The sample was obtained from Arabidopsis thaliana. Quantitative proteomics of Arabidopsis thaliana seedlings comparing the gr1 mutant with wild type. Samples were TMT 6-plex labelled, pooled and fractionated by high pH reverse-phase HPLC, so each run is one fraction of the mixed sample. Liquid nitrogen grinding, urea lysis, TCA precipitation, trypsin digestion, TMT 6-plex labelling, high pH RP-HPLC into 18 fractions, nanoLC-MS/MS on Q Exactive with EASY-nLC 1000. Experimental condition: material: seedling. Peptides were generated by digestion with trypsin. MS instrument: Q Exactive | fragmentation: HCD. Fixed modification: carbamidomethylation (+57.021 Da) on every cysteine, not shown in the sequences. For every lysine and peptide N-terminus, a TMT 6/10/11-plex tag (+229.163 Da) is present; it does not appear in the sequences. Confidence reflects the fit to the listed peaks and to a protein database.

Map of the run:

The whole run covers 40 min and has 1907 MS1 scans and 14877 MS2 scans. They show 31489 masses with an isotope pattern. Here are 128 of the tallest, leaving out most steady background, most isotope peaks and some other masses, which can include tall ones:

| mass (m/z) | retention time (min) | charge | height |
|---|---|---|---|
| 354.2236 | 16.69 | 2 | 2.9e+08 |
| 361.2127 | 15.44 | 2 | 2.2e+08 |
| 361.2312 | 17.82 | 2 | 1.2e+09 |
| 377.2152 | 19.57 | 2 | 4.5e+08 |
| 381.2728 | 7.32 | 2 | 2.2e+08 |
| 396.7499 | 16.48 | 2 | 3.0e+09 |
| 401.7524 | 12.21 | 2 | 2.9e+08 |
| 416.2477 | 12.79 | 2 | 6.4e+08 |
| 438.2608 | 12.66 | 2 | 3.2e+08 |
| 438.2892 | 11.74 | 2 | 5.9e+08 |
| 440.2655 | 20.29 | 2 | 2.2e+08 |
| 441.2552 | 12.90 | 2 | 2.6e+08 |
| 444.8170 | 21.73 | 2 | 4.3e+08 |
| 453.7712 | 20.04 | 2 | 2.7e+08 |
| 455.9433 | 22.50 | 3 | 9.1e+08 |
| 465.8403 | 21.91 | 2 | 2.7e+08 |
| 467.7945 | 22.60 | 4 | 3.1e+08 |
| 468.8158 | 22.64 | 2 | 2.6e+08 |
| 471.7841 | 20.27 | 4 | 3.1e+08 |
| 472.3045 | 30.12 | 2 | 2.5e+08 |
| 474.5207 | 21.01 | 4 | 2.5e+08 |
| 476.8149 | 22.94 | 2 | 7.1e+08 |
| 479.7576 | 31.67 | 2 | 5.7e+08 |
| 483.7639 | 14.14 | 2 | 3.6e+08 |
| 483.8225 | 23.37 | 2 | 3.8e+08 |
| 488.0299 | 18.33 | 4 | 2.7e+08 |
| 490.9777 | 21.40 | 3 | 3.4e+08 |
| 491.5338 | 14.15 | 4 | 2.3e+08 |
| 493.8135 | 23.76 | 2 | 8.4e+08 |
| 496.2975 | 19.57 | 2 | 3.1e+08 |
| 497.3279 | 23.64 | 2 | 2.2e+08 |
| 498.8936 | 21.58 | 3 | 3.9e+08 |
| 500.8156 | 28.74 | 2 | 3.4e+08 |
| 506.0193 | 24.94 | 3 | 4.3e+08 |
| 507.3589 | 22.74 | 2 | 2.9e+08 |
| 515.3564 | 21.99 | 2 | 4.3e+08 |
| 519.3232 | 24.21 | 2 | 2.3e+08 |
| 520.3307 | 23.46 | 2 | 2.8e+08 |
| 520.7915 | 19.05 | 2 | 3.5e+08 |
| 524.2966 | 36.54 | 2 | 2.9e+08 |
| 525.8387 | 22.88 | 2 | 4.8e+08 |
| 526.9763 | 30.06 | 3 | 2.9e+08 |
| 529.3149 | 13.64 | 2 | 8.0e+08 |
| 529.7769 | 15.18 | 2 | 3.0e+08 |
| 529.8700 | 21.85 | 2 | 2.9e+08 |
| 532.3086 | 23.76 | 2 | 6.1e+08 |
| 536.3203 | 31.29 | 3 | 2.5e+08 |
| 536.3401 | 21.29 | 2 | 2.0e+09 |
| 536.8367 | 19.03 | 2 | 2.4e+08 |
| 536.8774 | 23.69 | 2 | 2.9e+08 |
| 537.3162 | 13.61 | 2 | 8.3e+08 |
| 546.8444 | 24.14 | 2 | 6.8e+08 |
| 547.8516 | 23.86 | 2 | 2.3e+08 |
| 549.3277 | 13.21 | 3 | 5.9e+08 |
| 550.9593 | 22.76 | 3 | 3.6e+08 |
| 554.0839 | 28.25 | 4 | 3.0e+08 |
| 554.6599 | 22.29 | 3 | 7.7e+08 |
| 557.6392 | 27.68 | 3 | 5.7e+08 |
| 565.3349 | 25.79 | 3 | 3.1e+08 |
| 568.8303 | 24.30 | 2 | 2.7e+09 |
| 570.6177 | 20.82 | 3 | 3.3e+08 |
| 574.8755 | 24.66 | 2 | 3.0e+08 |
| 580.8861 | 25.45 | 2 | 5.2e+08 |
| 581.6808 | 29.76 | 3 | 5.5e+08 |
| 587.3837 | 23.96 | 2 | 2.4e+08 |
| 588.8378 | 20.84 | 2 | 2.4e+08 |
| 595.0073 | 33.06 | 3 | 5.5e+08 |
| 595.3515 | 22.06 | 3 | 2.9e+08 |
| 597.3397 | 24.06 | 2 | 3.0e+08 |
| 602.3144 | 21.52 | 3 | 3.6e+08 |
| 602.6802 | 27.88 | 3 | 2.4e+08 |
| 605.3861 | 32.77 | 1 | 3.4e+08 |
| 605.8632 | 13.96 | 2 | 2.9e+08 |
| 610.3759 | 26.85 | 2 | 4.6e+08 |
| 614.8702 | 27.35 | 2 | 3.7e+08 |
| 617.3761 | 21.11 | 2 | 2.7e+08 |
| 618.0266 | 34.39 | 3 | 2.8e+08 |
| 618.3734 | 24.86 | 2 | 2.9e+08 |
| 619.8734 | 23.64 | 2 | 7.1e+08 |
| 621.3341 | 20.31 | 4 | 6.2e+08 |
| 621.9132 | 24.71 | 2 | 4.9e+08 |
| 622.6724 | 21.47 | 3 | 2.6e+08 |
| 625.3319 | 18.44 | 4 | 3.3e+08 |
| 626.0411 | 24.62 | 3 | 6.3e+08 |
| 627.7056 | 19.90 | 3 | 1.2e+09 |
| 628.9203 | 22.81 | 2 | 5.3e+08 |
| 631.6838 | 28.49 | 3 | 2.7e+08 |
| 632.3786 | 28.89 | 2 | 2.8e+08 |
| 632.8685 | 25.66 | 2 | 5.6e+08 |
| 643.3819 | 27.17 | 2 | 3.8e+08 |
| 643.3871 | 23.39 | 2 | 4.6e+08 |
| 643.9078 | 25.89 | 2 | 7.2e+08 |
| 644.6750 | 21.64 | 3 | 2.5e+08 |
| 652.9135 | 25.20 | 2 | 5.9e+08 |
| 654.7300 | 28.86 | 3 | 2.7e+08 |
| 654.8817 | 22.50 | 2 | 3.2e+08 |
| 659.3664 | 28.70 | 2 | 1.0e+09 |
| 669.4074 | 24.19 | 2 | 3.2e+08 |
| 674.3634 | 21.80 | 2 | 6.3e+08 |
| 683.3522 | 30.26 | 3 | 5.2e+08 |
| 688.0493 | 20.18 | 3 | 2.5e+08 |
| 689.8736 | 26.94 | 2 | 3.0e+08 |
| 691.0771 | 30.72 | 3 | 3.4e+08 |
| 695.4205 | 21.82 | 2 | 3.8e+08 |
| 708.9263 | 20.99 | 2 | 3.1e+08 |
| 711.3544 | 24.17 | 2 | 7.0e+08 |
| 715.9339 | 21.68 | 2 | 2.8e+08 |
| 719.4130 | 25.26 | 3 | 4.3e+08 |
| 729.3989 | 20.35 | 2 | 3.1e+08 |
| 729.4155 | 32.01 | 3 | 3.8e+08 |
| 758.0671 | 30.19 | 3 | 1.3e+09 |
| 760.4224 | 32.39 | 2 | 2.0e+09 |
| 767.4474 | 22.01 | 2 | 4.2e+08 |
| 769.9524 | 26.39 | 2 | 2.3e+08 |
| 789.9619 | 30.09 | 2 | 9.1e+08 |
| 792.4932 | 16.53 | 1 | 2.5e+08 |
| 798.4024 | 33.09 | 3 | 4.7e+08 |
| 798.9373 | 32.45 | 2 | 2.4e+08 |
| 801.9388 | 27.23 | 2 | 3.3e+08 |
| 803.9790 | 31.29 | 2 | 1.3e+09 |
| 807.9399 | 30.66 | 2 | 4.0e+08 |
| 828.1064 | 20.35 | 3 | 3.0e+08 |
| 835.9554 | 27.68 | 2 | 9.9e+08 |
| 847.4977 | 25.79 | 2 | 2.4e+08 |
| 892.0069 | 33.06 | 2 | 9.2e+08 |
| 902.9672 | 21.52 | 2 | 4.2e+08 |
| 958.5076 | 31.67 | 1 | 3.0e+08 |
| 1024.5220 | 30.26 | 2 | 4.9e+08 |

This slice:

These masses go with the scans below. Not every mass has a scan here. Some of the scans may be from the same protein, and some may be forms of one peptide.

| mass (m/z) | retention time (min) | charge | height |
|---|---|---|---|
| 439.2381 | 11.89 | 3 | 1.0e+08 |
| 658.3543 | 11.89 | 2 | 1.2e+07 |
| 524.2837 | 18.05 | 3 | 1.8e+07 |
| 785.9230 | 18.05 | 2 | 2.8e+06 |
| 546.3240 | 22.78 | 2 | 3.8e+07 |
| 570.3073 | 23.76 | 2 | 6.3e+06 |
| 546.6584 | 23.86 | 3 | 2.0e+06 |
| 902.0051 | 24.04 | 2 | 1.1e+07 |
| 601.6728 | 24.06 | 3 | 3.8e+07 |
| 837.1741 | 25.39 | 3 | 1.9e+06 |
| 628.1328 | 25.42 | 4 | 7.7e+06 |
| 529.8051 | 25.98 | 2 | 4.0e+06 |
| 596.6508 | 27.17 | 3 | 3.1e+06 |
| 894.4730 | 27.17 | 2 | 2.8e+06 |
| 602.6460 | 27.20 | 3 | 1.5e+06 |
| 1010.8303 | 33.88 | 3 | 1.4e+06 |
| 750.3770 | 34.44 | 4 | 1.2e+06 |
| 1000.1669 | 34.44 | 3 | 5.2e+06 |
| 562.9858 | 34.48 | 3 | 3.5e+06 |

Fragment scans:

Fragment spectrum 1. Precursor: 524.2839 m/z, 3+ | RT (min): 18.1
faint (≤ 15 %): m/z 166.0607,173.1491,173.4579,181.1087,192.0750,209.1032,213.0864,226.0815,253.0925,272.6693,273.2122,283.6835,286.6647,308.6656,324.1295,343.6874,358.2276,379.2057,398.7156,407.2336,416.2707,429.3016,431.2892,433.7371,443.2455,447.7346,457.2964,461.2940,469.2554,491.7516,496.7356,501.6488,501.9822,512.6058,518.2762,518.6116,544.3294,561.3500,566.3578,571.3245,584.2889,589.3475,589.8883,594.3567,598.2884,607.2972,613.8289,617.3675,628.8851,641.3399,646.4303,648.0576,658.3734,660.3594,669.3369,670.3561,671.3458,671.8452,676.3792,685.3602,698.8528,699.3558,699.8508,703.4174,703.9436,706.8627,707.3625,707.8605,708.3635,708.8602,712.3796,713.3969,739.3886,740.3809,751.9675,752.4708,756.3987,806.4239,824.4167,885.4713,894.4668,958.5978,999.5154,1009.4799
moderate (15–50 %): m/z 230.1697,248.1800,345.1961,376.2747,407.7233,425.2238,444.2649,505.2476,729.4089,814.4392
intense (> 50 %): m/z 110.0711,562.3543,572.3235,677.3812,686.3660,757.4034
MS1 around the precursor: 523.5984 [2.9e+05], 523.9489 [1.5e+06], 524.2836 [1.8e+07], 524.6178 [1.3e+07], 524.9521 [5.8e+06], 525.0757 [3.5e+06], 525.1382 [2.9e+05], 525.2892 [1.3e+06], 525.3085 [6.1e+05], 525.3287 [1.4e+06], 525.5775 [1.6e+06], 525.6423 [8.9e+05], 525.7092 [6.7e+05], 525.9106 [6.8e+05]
Explained peaks: 376.2747 y1+ | 562.3543 y2+ | 677.3812 y3+ | 814.4392 y4+ | 407.7233 y4++ | 885.4713 y5+ | 443.2455 y5++ | 999.5154 y6+ | 613.8289 y8++ | 345.1961 b1+ | 444.2649 b2+ | 572.3235 b3+ | 686.3660 b4+ | 757.4034 b5+ | 894.4668 b6+ | 447.7346 b6++ | 1009.4799 b7+ | 505.2476 b7++ | 598.2884 b8++ | 660.3594 y3-NH3+ | 398.7156 y4-H2O++ | 491.7516 y6-NH3++ | 669.3369 b4-NH3+ | 739.3886 b5-H2O+ | 740.3809 b5-NH3+ | 496.7356 b7-NH3++ | 416.2707 a2+ | 544.3294 a3+ | 658.3734 a4+ | 729.4089 a5+ | 518.2762 precursor-H2O+++ | 518.6116 precursor-NH3+++ | 181.1087 int. AH-CO | 209.1032 int. AH | 253.0925 int. HD | 324.1295 int. AHD | 110.0711 immonium H | 230.1697 cleaved tag
Best hit: DVQNAHDWK
Estimated confidence: 99%
From: Photosystem I chlorophyll a/b-binding protein 5, chloroplastic (LHCA5, Q9C639)

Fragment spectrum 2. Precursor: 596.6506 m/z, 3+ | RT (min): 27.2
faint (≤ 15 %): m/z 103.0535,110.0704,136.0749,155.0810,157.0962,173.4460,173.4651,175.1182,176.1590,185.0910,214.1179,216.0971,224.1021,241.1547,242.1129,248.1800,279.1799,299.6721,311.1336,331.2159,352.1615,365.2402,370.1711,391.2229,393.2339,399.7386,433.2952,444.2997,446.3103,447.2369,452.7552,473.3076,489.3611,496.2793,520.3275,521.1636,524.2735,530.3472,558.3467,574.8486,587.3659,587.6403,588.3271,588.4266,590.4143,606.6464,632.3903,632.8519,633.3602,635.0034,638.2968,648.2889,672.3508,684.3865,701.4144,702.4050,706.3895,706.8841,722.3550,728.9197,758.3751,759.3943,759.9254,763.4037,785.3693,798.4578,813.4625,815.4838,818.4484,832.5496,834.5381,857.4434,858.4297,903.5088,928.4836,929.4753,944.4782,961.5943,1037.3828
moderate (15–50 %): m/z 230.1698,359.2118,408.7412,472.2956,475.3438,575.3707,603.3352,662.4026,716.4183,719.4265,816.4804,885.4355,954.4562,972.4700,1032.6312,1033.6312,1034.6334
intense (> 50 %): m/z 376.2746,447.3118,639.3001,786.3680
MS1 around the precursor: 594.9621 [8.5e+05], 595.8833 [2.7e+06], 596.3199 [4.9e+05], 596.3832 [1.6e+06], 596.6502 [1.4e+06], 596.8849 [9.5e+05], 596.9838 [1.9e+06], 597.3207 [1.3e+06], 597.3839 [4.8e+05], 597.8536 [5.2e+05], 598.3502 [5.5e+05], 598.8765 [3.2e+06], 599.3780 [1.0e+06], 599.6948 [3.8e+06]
Explained peaks: 376.2746 y1+ | 447.3118 y2+ | 575.3707 y3+ | 662.4026 y4+ | 719.4265 y5+ | 816.4804 y6+ | 408.7412 y6++ | 903.5088 y7+ | 393.2339 b1+ | 524.2735 b2+ | 639.3001 b3+ | 786.3680 b4+ | 885.4355 b5+ | 972.4700 b6+ | 558.3467 y3-NH3+ | 701.4144 y5-H2O+ | 399.7386 y6-H2O++ | 954.4562 b6-H2O+ | 365.2402 a1+ | 496.2793 a2+ | 758.3751 a4+ | 857.4434 a5+ | 944.4782 a6+ | 155.0810 int. PG | 157.0962 int. SP-CO | 185.0910 int. SP | 216.0971 int. SQ | 224.1021 int. SPG-H2O | 242.1129 int. SPG | 370.1711 int. PGSQ | 136.0749 immonium Y | 230.1698 cleaved tag
Best hit: YMDFVSPGSQAK
Estimated confidence: 99%
From: Photosystem I chlorophyll a/b-binding protein 5, chloroplastic (LHCA5, Q9C639)

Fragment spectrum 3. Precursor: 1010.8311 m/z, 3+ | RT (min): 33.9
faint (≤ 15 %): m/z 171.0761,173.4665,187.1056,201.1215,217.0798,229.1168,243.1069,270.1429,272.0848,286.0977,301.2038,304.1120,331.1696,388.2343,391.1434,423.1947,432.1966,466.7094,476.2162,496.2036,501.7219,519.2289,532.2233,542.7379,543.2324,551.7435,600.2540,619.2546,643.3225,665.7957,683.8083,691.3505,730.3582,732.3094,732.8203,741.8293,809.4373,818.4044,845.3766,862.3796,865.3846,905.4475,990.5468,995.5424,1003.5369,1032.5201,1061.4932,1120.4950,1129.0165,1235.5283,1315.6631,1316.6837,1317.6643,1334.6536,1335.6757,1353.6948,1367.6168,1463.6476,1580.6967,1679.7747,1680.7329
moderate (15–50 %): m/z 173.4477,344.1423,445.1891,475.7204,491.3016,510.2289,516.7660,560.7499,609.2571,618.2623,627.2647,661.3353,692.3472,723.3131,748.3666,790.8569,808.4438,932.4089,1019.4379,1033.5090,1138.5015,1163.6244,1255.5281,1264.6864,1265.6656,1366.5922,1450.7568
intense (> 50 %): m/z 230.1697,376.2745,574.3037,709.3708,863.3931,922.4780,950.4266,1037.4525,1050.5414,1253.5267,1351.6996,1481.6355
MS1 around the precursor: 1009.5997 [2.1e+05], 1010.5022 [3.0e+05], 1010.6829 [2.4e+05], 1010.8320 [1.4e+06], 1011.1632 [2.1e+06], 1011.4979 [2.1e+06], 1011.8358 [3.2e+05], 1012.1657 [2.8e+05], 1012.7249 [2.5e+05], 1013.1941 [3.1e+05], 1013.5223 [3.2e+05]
Explained peaks: 376.2745 y1+ | 491.3016 y2+ | 709.3708 y3+ | 808.4438 y4+ | 922.4780 y5+ | 1050.5414 y6+ | 1163.6244 y7+ | 1264.6864 y8+ | 1351.6996 y9+ | 1450.7568 y10+ | 301.2038 b1+ | 388.2343 b2+ | 574.3037 b4+ | 661.3353 b5+ | 748.3666 b6+ | 863.3931 b7+ | 950.4266 b8+ | 1037.4525 b9+ | 1138.5015 b10+ | 1253.5267 b11+ | 1366.5922 b12+ | 1481.6355 b13+ | 1580.6967 b14+ | 1679.7747 b15+ | 691.3505 y3-H2O+ | 692.3472 y3-NH3+ | 905.4475 y5-NH3+ | 1032.5201 y6-H2O+ | 1033.5090 y6-NH3+ | 516.7660 y6-H2O++ | 643.3225 b5-H2O+ | 730.3582 b6-H2O+ | 845.3766 b7-H2O+ | 932.4089 b8-H2O+ | 1019.4379 b9-H2O+ | 1120.4950 b10-H2O+ | 1235.5283 b11-H2O+ | 1463.6476 b13-H2O+ | 187.1056 int. VS | 201.1215 int. DL-CO | 217.0798 int. ES | 229.1168 int. DL | 243.1069 int. QN | 304.1120 int. ESS | 344.1423 int. DLD | 391.1434 int. DSST | 445.1891 int. TDLD | 230.1697 cleaved tag
Best hit: ASGESSDSSTDLDVVSTIQNVW[Dioxidation]DK
Estimated confidence: 90%
From: Protein CURVATURE THYLAKOID 1C, chloroplastic (CURT1C, Q9M812)

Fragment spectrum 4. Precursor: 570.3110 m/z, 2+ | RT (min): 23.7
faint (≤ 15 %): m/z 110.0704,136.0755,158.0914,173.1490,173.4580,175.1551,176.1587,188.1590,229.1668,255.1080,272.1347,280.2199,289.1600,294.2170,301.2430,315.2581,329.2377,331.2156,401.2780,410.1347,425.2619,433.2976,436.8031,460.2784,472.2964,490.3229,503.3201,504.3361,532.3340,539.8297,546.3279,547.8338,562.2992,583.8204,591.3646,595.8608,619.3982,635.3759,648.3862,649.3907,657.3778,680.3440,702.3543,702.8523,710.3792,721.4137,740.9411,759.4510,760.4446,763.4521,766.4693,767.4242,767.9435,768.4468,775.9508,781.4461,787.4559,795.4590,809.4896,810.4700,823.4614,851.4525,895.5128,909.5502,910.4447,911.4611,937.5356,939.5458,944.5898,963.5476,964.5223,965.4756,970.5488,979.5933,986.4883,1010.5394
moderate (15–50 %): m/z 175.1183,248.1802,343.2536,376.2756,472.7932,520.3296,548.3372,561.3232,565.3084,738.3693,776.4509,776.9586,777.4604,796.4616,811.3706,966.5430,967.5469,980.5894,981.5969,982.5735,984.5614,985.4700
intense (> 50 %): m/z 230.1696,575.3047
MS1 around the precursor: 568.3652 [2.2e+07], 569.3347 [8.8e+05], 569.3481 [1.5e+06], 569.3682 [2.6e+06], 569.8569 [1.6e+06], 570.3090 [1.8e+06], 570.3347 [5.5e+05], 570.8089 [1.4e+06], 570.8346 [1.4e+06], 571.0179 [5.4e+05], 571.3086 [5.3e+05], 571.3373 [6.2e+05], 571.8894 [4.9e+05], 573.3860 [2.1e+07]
Explained peaks: 175.1183 y1+ | 289.1600 y2+ | 565.3084 y4+ | 811.3706 y6+ | 329.2377 b1+ | 460.2784 b2+ | 575.3047 b3+ | 738.3693 b4+ | 851.4525 b5+ | 158.0914 y1-NH3+ | 272.1347 y2-NH3+ | 301.2430 a1+ | 823.4614 a5+ | 410.1347 int. MDY | 136.0755 immonium Y | 230.1696 cleaved tag
Best hit: VMDYINR
Estimated confidence: 90%
From: Clathrin heavy chain 2 (CHC2, Q0WLB5) (or a close relative)

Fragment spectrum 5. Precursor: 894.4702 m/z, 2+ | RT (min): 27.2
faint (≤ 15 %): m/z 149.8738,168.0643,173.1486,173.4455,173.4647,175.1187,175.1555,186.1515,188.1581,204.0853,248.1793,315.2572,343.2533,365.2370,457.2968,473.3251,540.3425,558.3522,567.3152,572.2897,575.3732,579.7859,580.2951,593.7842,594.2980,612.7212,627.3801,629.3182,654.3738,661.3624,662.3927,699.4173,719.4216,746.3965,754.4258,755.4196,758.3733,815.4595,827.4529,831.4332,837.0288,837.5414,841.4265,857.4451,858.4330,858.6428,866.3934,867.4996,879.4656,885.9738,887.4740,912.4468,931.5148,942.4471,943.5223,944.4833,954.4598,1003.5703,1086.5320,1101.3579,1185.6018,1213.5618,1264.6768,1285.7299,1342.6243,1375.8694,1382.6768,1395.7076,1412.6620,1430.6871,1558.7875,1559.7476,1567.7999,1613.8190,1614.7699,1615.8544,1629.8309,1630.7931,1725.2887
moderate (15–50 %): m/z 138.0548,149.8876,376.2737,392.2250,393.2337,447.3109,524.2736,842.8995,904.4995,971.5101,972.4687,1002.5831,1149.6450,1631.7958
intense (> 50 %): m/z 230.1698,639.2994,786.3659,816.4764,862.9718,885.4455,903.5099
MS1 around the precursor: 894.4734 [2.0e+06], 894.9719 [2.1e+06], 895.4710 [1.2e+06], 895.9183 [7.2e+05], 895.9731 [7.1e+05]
Same neutral mass as scan 2, at another charge and at about the same time. Shared peaks include that scan's b6+, y1+, y2+, y3+, y4+, y5+, y6+ and y7+.
Explained peaks: 376.2737 y1+ | 447.3109 y2+ | 575.3732 y3+ | 662.3927 y4+ | 719.4216 y5+ | 816.4764 y6+ | 903.5099 y7+ | 1002.5831 y8+ | 1149.6450 y9+ | 1264.6768 y10+ | 1395.7076 y11+ | 393.2337 b1+ | 524.2736 b2+ | 639.2994 b3+ | 786.3659 b4+ | 885.4455 b5+ | 972.4687 b6+ | 1213.5618 b9+ | 1412.6620 b11+ | 558.3522 y3-NH3+ | 954.4598 b6-H2O+ | 365.2370 a1+ | 758.3733 a4+ | 857.4451 a5+ | 885.9738 precursor-NH3++ | 230.1698 cleaved tag
Best hit: YMDFVSPGSQAK
Estimated confidence: 99%
From: Photosystem I chlorophyll a/b-binding protein 5, chloroplastic (LHCA5, Q9C639)

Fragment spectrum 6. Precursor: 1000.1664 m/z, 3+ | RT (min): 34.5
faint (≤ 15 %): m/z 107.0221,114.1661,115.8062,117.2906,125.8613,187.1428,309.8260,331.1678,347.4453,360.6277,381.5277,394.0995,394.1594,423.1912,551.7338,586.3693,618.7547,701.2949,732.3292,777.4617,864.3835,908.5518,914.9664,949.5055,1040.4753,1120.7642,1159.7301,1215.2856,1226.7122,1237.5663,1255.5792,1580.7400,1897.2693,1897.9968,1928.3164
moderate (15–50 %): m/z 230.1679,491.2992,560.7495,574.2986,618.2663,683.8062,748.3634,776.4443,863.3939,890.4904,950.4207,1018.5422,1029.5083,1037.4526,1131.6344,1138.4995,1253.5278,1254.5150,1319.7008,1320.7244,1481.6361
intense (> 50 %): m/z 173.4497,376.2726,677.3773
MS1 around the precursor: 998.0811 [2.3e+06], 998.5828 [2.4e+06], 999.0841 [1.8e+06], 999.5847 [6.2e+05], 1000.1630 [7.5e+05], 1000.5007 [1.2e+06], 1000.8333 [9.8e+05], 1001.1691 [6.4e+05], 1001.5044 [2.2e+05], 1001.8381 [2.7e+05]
Relative to scan 3, this peptide measures about 31.99 Da lighter. Shared peaks include that scan's b7+, b8+, b9+, b10+, b11+, b13+, y1+ and y2+. Shifted by that mass: that scan's y3+ to 677.3773, y4+ to 776.4443, y5+ to 890.4904, y6+ to 1018.5422, y7+ to 1131.6344.
Explained peaks: 376.2726 y1+ | 491.2992 y2+ | 677.3773 y3+ | 776.4443 y4+ | 890.4904 y5+ | 1018.5422 y6+ | 1131.6344 y7+ | 1319.7008 y9+ | 574.2986 b4+ | 748.3634 b6+ | 863.3939 b7+ | 950.4207 b8+ | 1037.4526 b9+ | 1138.4995 b10+ | 1253.5278 b11+ | 1481.6361 b13+ | 230.1679 cleaved tag
Best hit: ASGESSDSSTDLDVVSTIQNVWDK
Estimated confidence: 99%
From: Protein CURVATURE THYLAKOID 1C, chloroplastic (CURT1C, Q9M812)

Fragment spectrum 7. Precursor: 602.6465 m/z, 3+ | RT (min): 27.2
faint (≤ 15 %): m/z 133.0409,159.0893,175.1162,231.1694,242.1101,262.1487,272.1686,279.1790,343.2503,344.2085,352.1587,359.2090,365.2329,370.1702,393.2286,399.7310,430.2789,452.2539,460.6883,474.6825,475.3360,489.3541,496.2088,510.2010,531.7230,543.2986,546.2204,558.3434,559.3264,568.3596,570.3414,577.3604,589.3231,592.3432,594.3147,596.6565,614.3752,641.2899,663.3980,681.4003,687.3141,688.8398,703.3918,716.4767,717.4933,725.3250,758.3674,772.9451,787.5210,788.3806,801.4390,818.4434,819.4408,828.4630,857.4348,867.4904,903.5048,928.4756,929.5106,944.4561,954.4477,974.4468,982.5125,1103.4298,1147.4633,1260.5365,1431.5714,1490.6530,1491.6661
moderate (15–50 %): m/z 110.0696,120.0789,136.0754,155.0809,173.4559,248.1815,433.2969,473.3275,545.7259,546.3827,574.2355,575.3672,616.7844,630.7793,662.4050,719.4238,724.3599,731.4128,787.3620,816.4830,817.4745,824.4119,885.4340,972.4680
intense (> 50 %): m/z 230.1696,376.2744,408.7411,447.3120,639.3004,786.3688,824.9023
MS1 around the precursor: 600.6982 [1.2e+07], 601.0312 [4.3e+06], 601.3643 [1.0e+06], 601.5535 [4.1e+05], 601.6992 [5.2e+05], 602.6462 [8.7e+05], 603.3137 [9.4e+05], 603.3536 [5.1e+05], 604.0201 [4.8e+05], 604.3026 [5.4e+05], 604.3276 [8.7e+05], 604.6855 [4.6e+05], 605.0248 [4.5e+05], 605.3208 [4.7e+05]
Explained peaks: 376.2744 y1+ | 447.3120 y2+ | 575.3672 y3+ | 662.4050 y4+ | 719.4238 y5+ | 393.2286 b1+ | 639.3004 b3+ | 786.3688 b4+ | 885.4340 b5+ | 972.4680 b6+ | 558.3434 y3-NH3+ | 120.0789 immonium F | 136.0754 immonium Y | 230.1696 cleaved tag
Best hit: YMDFVSP[Oxidation]GSQAK as its M+2 isotope
Estimated confidence: 90%
From: Photosystem I chlorophyll a/b-binding protein 5, chloroplastic (LHCA5, Q9C639)

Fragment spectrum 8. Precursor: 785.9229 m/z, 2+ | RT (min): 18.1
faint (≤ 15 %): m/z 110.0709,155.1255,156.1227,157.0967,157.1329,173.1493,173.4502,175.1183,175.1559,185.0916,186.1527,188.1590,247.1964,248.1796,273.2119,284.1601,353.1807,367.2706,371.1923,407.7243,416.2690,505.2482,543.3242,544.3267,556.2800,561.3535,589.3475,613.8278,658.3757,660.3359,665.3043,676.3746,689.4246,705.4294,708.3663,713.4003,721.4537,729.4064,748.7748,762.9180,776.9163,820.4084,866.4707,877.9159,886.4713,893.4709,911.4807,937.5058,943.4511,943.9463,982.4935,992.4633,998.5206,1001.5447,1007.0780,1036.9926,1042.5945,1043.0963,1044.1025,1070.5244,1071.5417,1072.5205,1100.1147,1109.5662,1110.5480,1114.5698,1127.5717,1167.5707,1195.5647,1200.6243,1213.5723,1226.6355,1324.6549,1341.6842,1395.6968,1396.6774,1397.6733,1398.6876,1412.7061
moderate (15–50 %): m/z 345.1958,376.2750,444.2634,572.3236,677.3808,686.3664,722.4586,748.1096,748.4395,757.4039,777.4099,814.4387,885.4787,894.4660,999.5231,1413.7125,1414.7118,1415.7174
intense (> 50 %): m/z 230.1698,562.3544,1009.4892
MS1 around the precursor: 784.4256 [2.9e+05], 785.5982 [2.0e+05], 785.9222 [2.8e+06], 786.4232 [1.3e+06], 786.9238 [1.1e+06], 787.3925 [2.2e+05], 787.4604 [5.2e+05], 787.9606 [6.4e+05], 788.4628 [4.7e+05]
The same neutral mass as scan 1, at another charge and at about the same time. The peaks in common include that scan's y1+, y2+, y3+, y4+, y4++, y5+, y6+ and y8++.
Explained peaks: 376.2750 y1+ | 562.3544 y2+ | 677.3808 y3+ | 814.4387 y4+ | 407.7243 y4++ | 885.4787 y5+ | 999.5231 y6+ | 1127.5717 y7+ | 1226.6355 y8+ | 613.8278 y8++ | 345.1958 b1+ | 444.2634 b2+ | 572.3236 b3+ | 686.3664 b4+ | 757.4039 b5+ | 894.4660 b6+ | 1009.4892 b7+ | 505.2482 b7++ | 1195.5647 b8+ | 982.4935 y6-NH3+ | 1109.5662 y7-H2O+ | 1110.5480 y7-NH3+ | 992.4633 b7-NH3+ | 416.2690 a2+ | 544.3267 a3+ | 658.3757 a4+ | 729.4064 a5+ | 866.4707 a6+ | 1167.5707 a8+ | 776.9163 precursor-H2O++ | 777.4099 precursor-NH3++ | 110.0709 immonium H | 230.1698 cleaved tag
Best hit: DVQNAHDWK
Estimated confidence: 99%
From: Photosystem I chlorophyll a/b-binding protein 5, chloroplastic (LHCA5, Q9C639)

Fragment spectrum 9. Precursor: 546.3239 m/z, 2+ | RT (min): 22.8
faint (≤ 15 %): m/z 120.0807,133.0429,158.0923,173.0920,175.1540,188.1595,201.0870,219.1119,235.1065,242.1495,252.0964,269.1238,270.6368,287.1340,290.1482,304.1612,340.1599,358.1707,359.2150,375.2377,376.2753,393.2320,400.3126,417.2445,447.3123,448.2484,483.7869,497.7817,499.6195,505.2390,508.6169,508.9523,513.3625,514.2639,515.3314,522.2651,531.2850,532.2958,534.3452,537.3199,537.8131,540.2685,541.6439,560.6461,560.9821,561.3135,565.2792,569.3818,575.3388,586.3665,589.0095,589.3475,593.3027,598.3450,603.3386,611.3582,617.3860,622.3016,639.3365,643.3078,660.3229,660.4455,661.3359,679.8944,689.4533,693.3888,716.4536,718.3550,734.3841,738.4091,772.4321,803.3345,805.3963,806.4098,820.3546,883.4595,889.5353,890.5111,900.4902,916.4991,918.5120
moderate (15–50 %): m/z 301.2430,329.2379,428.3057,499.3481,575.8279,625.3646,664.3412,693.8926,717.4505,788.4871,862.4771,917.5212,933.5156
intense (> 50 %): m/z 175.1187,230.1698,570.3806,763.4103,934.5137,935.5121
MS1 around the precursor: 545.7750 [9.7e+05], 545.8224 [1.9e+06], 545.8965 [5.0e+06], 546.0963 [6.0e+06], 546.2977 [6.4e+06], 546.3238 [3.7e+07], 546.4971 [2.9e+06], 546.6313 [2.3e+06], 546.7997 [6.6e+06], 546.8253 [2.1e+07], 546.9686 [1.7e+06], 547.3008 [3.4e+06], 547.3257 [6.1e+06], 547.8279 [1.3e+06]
Explained peaks: 175.1187 y1+ | 304.1612 y2+ | 522.2651 y4+ | 593.3027 y5+ | 664.3412 y6+ | 763.4103 y7+ | 329.2379 b1+ | 428.3057 b2+ | 499.3481 b3+ | 570.3806 b4+ | 717.4505 b5+ | 788.4871 b6+ | 917.5212 b7+ | 158.0923 y1-NH3+ | 287.1340 y2-NH3+ | 358.1707 y3-NH3+ | 505.2390 y4-NH3+ | 301.2430 a1+ | 400.3126 a2+ | 689.4533 a5+ | 889.5353 a7+ | 537.3199 precursor-H2O++ | 537.8131 precursor-NH3++ | 242.1495 int. VAA | 290.1482 int. AAF | 120.0807 immonium F | 230.1698 cleaved tag
Best hit: VVAAFAER
Estimated confidence: 99%
From: Clathrin heavy chain 2 (CHC2, Q0WLB5) (or a close relative)

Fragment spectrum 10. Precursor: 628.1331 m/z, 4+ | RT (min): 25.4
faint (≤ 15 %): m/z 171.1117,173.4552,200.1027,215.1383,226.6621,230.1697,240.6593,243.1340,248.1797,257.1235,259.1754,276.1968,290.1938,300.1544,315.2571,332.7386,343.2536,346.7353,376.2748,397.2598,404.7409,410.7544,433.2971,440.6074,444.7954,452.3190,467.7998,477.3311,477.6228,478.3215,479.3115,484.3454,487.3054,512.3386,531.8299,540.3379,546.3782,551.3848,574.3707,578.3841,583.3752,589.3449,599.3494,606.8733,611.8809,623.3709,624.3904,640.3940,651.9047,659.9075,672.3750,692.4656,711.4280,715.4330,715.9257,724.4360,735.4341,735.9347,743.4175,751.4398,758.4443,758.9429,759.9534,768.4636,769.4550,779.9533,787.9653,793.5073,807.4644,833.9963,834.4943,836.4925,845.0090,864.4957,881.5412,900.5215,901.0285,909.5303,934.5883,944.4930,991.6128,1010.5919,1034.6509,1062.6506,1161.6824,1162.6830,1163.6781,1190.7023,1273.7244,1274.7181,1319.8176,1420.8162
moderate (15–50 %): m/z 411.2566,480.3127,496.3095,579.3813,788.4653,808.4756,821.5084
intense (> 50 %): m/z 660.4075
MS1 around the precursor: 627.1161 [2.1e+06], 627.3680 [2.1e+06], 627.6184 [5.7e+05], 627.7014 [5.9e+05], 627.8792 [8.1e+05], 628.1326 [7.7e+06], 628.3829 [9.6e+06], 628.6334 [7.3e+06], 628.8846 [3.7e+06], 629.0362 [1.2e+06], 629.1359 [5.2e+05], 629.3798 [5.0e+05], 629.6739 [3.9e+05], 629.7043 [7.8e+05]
Explained peaks: 376.2748 y1+ | 624.3904 y3+ | 711.4280 y4+ | 808.4756 y5+ | 404.7409 y5++ | 583.3752 y6++ | 611.8809 y7++ | 1319.8176 y8+ | 660.4075 y8++ | 440.6074 y8+++ | 724.4360 y9++ | 759.9534 y10++ | 788.4653 y11++ | 845.0090 y12++ | 909.5303 y13++ | 343.2536 b1+ | 480.3127 b2+ | 240.6593 b2++ | 579.3813 b3+ | 290.1938 b3++ | 692.4656 b4+ | 346.7353 b4++ | 821.5084 b5+ | 411.2566 b5++ | 934.5883 b6+ | 467.7998 b6++ | 991.6128 b7+ | 496.3095 b7++ | 1062.6506 b8+ | 531.8299 b8++ | 1190.7023 b9+ | 574.3707 y6-H2O++ | 715.4330 y9-H2O++ | 715.9257 y9-NH3++ | 751.4398 y10-NH3++ | 779.9533 y11-NH3++ | 836.4925 y12-NH3++ | 900.5215 y13-H2O++ | 487.3054 b7-H2O++ | 315.2571 a1+ | 452.3190 a2+ | 551.3848 a3+ | 793.5073 a5+ | 1034.6509 a8+ | 171.1117 int. LG | 200.1027 int. AQ | 215.1383 int. IE-CO | 243.1340 int. IE | 257.1235 int. GAQ | 300.1544 int. ELG | 512.3386 int. PGK | 640.3940 int. QPGK | 230.1697 cleaved tag | 901.0285 y13-H2O++ isotope
Best hit: LHVIELGAQPGKPSFTK
Estimated confidence: 99%
From: Clathrin heavy chain 2 (CHC2, Q0WLB5) (or a close relative)

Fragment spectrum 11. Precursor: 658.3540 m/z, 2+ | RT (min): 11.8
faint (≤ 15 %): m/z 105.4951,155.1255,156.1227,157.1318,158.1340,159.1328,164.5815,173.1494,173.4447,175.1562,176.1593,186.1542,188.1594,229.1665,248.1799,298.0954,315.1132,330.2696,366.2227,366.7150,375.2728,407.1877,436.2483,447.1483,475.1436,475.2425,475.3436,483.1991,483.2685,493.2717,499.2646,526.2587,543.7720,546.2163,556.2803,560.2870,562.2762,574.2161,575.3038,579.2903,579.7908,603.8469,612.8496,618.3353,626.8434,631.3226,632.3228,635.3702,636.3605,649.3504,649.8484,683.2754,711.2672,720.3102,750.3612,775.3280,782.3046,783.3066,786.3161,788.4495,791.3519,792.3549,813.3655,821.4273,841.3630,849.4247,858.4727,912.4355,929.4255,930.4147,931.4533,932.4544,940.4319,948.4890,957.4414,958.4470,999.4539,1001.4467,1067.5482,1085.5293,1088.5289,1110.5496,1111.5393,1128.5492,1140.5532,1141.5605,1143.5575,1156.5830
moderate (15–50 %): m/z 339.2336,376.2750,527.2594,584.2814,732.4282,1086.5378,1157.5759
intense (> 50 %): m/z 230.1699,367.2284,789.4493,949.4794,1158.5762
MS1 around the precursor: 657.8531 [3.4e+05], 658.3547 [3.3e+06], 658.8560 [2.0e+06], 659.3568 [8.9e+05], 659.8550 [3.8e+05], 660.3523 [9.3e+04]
Explained peaks: 376.2750 y1+ | 475.3436 y2+ | 635.3702 y3+ | 732.4282 y4+ | 366.7150 y4++ | 789.4493 y5+ | 949.4794 y6+ | 475.2425 y6++ | 367.2284 b1+ | 527.2594 b2+ | 584.2814 b3+ | 841.3630 b5+ | 940.4319 b6+ | 932.4544 y6-NH3+ | 339.2336 a1+ | 499.2646 a2+ | 556.2803 a3+ | 813.3655 a5+ | 912.4355 a6+ | 649.3504 precursor-H2O++ | 315.1132 int. CGP | 475.1436 int. CGPC | 230.1699 cleaved tag | 649.8484 precursor-H2O++ isotope
Best hit: HCGPCVK
Estimated confidence: 99%
From: Thioredoxin-like protein CDSP32, chloroplastic (CDSP32, Q9SGS4)

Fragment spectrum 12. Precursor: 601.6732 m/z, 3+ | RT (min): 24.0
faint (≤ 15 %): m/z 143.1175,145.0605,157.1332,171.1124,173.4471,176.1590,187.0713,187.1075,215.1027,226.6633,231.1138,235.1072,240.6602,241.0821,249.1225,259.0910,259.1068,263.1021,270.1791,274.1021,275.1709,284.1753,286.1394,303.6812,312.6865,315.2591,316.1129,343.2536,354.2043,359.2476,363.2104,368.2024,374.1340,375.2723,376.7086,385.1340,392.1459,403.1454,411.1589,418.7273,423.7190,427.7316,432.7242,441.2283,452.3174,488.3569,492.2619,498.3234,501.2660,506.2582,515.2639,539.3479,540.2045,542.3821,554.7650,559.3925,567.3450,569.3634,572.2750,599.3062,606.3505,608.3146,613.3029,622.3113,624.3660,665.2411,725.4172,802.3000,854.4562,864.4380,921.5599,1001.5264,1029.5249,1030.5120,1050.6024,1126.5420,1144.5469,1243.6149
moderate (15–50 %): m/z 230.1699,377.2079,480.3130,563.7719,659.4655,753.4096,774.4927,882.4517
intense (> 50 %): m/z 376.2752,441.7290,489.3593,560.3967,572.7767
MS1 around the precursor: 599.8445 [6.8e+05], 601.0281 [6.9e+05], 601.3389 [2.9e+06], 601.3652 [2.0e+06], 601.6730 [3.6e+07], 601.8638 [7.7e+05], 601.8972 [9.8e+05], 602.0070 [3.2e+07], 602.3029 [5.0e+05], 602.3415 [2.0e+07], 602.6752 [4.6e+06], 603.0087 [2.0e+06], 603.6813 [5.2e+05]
Explained peaks: 376.2752 y1+ | 489.3593 y2+ | 560.3967 y3+ | 659.4655 y4+ | 774.4927 y5+ | 921.5599 y6+ | 1050.6024 y7+ | 343.2536 b1+ | 480.3130 b2+ | 240.6602 b2++ | 567.3450 b3+ | 284.1753 b3++ | 624.3660 b4+ | 312.6865 b4++ | 753.4096 b5+ | 377.2079 b5++ | 882.4517 b6+ | 441.7290 b6++ | 1029.5249 b7+ | 515.2639 b7++ | 1144.5469 b8+ | 572.7767 b8++ | 1243.6149 b9+ | 622.3113 b9++ | 359.2476 y1-NH3+ | 542.3821 y3-H2O+ | 275.1709 b3-H2O++ | 606.3505 b4-H2O+ | 303.6812 b4-H2O++ | 368.2024 b5-H2O++ | 864.4380 b6-H2O+ | 432.7242 b6-H2O++ | 506.2582 b7-H2O++ | 1126.5420 b8-H2O+ | 563.7719 b8-H2O++ | 613.3029 b9-H2O++ | 315.2591 a1+ | 452.3174 a2+ | 539.3479 a3+ | 725.4172 a5+ | 854.4562 a6+ | 1001.5264 a7+ | 143.1175 int. VA-CO | 145.0605 int. SG | 171.1124 int. VA | 187.0713 int. GE | 187.1075 int. DV-CO | 215.1027 int. DV | 235.1072 int. FD-CO | 241.0821 int. EE-H2O | 259.0910 int. EE | 263.1021 int. FD | 274.1021 int. SGE | 286.1394 int. DVA | 316.1129 int. GEE | 374.1340 int. EFD-H2O | 392.1459 int. EFD | 403.1454 int. SGEE | 411.1589 int. HSGE | 230.1699 cleaved tag
Best hit: IHSGEEFDVALK
Estimated confidence: 99%
From: Thioredoxin-like protein CDSP32, chloroplastic (CDSP32, Q9SGS4)

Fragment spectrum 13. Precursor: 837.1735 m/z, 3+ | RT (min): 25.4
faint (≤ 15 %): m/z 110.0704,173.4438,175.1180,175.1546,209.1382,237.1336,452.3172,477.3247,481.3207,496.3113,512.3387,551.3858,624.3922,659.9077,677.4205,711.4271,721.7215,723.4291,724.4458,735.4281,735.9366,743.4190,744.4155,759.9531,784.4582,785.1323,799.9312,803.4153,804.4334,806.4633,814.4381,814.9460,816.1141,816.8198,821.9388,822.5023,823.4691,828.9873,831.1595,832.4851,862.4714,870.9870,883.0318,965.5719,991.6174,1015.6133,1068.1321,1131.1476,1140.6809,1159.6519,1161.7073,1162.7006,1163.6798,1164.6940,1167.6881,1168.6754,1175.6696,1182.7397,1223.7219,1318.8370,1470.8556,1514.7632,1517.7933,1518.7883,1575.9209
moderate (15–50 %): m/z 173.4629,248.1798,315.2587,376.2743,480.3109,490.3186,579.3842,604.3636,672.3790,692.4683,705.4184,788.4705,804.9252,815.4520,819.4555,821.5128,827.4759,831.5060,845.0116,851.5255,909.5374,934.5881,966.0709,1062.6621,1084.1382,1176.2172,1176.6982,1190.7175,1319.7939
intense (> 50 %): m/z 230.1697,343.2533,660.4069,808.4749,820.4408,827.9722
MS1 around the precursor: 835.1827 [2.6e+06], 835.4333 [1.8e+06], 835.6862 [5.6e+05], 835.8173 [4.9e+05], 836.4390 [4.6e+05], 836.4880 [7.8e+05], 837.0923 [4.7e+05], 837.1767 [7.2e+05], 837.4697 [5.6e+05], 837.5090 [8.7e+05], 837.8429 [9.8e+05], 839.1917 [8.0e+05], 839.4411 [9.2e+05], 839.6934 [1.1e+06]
The same neutral mass as scan 10, at another charge and at about the same time. Recurring here: that scan's y5+, y8+, y8++, y9++, y10++, y11++, y12++ and y13++.
Explained peaks: 376.2743 y1+ | 477.3247 y2+ | 624.3922 y3+ | 711.4271 y4+ | 808.4749 y5+ | 1319.7939 y8+ | 660.4069 y8++ | 724.4458 y9++ | 759.9531 y10++ | 1575.9209 y11+ | 788.4705 y11++ | 845.0116 y12++ | 909.5374 y13++ | 966.0709 y14++ | 1015.6133 y15++ | 1084.1382 y16++ | 343.2533 b1+ | 480.3109 b2+ | 579.3842 b3+ | 692.4683 b4+ | 821.5128 b5+ | 934.5881 b6+ | 991.6174 b7+ | 496.3113 b7++ | 1062.6621 b8+ | 1190.7175 b9+ | 851.5255 b12++ | 315.2587 a1+ | 452.3172 a2+ | 551.3858 a3+ | 831.1595 precursor-H2O+++ | 831.5060 precursor-NH3+++ | 209.1382 int. HV-CO | 237.1336 int. HV | 512.3387 int. PGK | 110.0704 immonium H | 230.1697 cleaved tag
Best hit: LHVIELGAQPGKPSFTK
Estimated confidence: 99%
From: Clathrin heavy chain 2 (CHC2, Q0WLB5) (or a close relative)

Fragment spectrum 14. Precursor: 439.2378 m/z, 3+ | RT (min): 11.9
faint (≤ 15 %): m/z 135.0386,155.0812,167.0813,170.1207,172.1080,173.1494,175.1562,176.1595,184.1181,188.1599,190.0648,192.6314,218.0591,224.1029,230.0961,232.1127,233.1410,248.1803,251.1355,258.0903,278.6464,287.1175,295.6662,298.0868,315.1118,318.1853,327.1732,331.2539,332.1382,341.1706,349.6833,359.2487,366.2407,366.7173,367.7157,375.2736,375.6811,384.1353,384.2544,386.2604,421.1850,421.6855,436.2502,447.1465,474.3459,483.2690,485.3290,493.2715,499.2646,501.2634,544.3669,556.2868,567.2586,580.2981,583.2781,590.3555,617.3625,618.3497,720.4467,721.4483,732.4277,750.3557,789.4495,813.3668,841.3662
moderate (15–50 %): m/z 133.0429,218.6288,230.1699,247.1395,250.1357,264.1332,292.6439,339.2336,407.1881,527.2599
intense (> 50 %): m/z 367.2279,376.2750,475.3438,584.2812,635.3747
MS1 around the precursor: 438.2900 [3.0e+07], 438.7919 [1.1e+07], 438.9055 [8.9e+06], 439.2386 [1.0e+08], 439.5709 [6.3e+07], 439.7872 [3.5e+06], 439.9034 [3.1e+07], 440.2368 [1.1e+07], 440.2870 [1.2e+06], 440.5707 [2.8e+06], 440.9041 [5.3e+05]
The same neutral mass as scan 11, in a different charge state and at about the same time. The peaks in common include that scan's b3+, b5+, y1+, y2+, y3+, y4+, y4++ and y5+.
Explained peaks: 376.2750 y1+ | 475.3438 y2+ | 635.3747 y3+ | 732.4277 y4+ | 366.7173 y4++ | 789.4495 y5+ | 367.2279 b1+ | 184.1181 b1++ | 527.2599 b2+ | 264.1332 b2++ | 584.2812 b3+ | 292.6439 b3++ | 341.1706 b4++ | 841.3662 b5+ | 421.1850 b5++ | 359.2487 y1-NH3+ | 617.3625 y3-H2O+ | 618.3497 y3-NH3+ | 339.2336 a1+ | 499.2646 a2+ | 556.2868 a3+ | 813.3668 a5+ | 155.0812 int. GP | 190.0648 int. CG-CO | 218.0591 int. CG | 230.0961 int. PC-CO | 258.0903 int. PC | 315.1118 int. CGP | 133.0429 immonium C(cam) | 230.1699 cleaved tag | 421.6855 b5++ isotope
Best hit: HCGPCVK
Estimated confidence: 99%
From: Thioredoxin-like protein CDSP32, chloroplastic (CDSP32, Q9SGS4)

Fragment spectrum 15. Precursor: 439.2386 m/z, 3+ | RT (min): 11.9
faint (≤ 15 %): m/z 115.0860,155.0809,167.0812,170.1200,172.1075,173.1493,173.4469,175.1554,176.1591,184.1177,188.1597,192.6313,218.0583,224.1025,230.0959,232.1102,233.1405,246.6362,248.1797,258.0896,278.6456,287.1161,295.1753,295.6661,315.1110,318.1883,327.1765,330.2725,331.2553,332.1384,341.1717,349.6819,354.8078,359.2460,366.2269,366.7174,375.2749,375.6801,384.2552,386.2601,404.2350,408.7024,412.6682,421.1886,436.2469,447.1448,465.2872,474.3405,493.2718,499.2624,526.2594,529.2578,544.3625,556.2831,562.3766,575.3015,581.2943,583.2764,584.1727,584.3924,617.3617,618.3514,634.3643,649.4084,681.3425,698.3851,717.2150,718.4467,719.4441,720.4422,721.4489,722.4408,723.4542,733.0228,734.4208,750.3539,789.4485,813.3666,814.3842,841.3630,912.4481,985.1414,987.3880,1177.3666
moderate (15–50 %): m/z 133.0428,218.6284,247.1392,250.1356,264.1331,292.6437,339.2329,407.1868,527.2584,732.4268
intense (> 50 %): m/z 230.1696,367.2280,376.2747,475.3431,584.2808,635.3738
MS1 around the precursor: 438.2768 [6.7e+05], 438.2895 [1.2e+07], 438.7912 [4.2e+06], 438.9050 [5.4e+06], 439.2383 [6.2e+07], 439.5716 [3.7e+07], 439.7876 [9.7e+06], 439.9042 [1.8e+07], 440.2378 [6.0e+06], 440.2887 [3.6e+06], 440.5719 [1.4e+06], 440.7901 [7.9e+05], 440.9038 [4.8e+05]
The same neutral mass as scan 11, in a different charge state and at about the same time. The peaks in common include that scan's b3+, b5+, y1+, y2+, y3+, y4+, y4++ and y5+.
Explained peaks: 376.2747 y1+ | 475.3431 y2+ | 635.3738 y3+ | 318.1883 y3++ | 732.4268 y4+ | 366.7174 y4++ | 789.4485 y5+ | 367.2280 b1+ | 184.1177 b1++ | 527.2584 b2+ | 264.1331 b2++ | 584.2808 b3+ | 292.6437 b3++ | 341.1717 b4++ | 841.3630 b5+ | 421.1886 b5++ | 359.2460 y1-NH3+ | 617.3617 y3-H2O+ | 618.3514 y3-NH3+ | 339.2329 a1+ | 499.2624 a2+ | 556.2831 a3+ | 813.3666 a5+ | 155.0809 int. GP | 218.0583 int. CG | 230.0959 int. PC-CO | 258.0896 int. PC | 315.1110 int. CGP | 133.0428 immonium C(cam) | 230.1696 cleaved tag
Best hit: HCGPCVK
Estimated confidence: 99%
From: Thioredoxin-like protein CDSP32, chloroplastic (CDSP32, Q9SGS4)

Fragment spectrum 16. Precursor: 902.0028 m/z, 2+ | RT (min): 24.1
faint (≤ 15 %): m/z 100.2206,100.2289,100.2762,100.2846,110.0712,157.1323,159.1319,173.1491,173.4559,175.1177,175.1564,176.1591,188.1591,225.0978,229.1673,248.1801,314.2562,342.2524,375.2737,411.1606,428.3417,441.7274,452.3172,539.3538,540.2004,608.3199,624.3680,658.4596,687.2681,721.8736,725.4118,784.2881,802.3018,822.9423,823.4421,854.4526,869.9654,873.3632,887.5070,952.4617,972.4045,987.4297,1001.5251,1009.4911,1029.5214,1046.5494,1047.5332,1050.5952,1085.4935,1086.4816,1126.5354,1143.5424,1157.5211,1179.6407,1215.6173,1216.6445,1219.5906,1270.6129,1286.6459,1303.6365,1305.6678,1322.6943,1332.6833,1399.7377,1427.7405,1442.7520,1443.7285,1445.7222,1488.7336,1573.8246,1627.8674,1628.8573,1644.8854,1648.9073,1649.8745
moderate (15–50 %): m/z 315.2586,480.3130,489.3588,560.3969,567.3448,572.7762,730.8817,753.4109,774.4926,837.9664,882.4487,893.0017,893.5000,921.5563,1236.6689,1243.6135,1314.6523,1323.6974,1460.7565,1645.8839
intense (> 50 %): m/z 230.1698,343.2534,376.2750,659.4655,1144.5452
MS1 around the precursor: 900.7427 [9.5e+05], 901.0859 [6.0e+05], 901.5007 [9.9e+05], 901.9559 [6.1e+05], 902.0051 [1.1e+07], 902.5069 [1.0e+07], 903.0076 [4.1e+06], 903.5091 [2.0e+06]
Same neutral mass as scan 12, at another charge and at about the same time. Recurring here: that scan's b9+, y1+, y2+, y3+, y4+, y5+, y6+ and y7+.
Explained peaks: 376.2750 y1+ | 489.3588 y2+ | 560.3969 y3+ | 659.4655 y4+ | 774.4926 y5+ | 921.5563 y6+ | 1050.5952 y7+ | 1179.6407 y8+ | 1236.6689 y9+ | 1323.6974 y10+ | 1460.7565 y11+ | 730.8817 y11++ | 343.2534 b1+ | 480.3130 b2+ | 567.3448 b3+ | 624.3680 b4+ | 753.4109 b5+ | 882.4487 b6+ | 441.7274 b6++ | 1029.5214 b7+ | 1144.5452 b8+ | 572.7762 b8++ | 1243.6135 b9+ | 1314.6523 b10+ | 1427.7405 b11+ | 1442.7520 y11-H2O+ | 1443.7285 y11-NH3+ | 721.8736 y11-H2O++ | 1126.5354 b8-H2O+ | 315.2586 a1+ | 452.3172 a2+ | 539.3538 a3+ | 725.4118 a5+ | 854.4526 a6+ | 1001.5251 a7+ | 1215.6173 a9+ | 1399.7377 a11+ | 893.0017 precursor-H2O++ | 893.5000 precursor-NH3++ | 225.0978 int. HS | 411.1606 int. HSGE | 110.0712 immonium H | 230.1698 cleaved tag
Best hit: IHSGEEFDVALK
Estimated confidence: 99%
From: Thioredoxin-like protein CDSP32, chloroplastic (CDSP32, Q9SGS4)

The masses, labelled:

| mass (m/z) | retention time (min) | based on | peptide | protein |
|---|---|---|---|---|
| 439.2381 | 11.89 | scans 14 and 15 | HCGPCVK | CDSP32 |
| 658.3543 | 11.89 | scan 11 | HCGPCVK | CDSP32 |
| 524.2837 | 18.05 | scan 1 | DVQNAHDWK | LHCA5 |
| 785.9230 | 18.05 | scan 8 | DVQNAHDWK | LHCA5 |
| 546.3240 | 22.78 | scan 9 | VVAAFAER | CHC2 (or a close relative) |
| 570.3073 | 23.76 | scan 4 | VMDYINR | CHC2 (or a close relative) |
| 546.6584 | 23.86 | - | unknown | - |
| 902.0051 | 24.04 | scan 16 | IHSGEEFDVALK | CDSP32 |
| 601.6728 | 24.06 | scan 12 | IHSGEEFDVALK | CDSP32 |
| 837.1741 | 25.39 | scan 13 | LHVIELGAQPGKPSFTK | CHC2 (or a close relative) |
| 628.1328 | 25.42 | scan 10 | LHVIELGAQPGKPSFTK | CHC2 (or a close relative) |
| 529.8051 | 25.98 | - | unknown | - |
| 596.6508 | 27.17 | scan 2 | YMDFVSPGSQAK | LHCA5 |
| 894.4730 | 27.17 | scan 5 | YMDFVSPGSQAK | LHCA5 |
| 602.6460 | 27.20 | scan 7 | YMDFVSP[Oxidation]GSQAK as its M+2 isotope | LHCA5 |
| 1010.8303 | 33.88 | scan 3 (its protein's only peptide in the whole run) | ASGESSDSSTDLDVVSTIQNVW[Dioxidation]DK | CURT1C (rests on one peptide) |
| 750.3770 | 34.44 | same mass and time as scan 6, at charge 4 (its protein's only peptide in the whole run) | ASGESSDSSTDLDVVSTIQNVWDK | CURT1C (rests on one peptide) |
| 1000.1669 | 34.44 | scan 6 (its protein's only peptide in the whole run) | ASGESSDSSTDLDVVSTIQNVWDK | CURT1C (rests on one peptide) |
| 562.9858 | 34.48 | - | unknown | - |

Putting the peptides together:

- Scans 1, 2, 5, 7 and 8: 2 peptides of Photosystem I chlorophyll a/b-binding protein 5, chloroplastic (LHCA5, Q9C639). These scans cover residues 151-162 and 195-203 of its 256 residues.
- Scans 4, 9, 10 and 13: 3 peptides of Clathrin heavy chain 2 (CHC2, Q0WLB5). These scans cover residues 242-258, 501-508 and 1054-1060 of its 1703 residues. Each could also come from a close relative.
- Scans 11, 12, 14, 15 and 16: 2 peptides of Thioredoxin-like protein CDSP32, chloroplastic (CDSP32, Q9SGS4). These scans cover residues 78-89 and 218-224 of its 302 residues.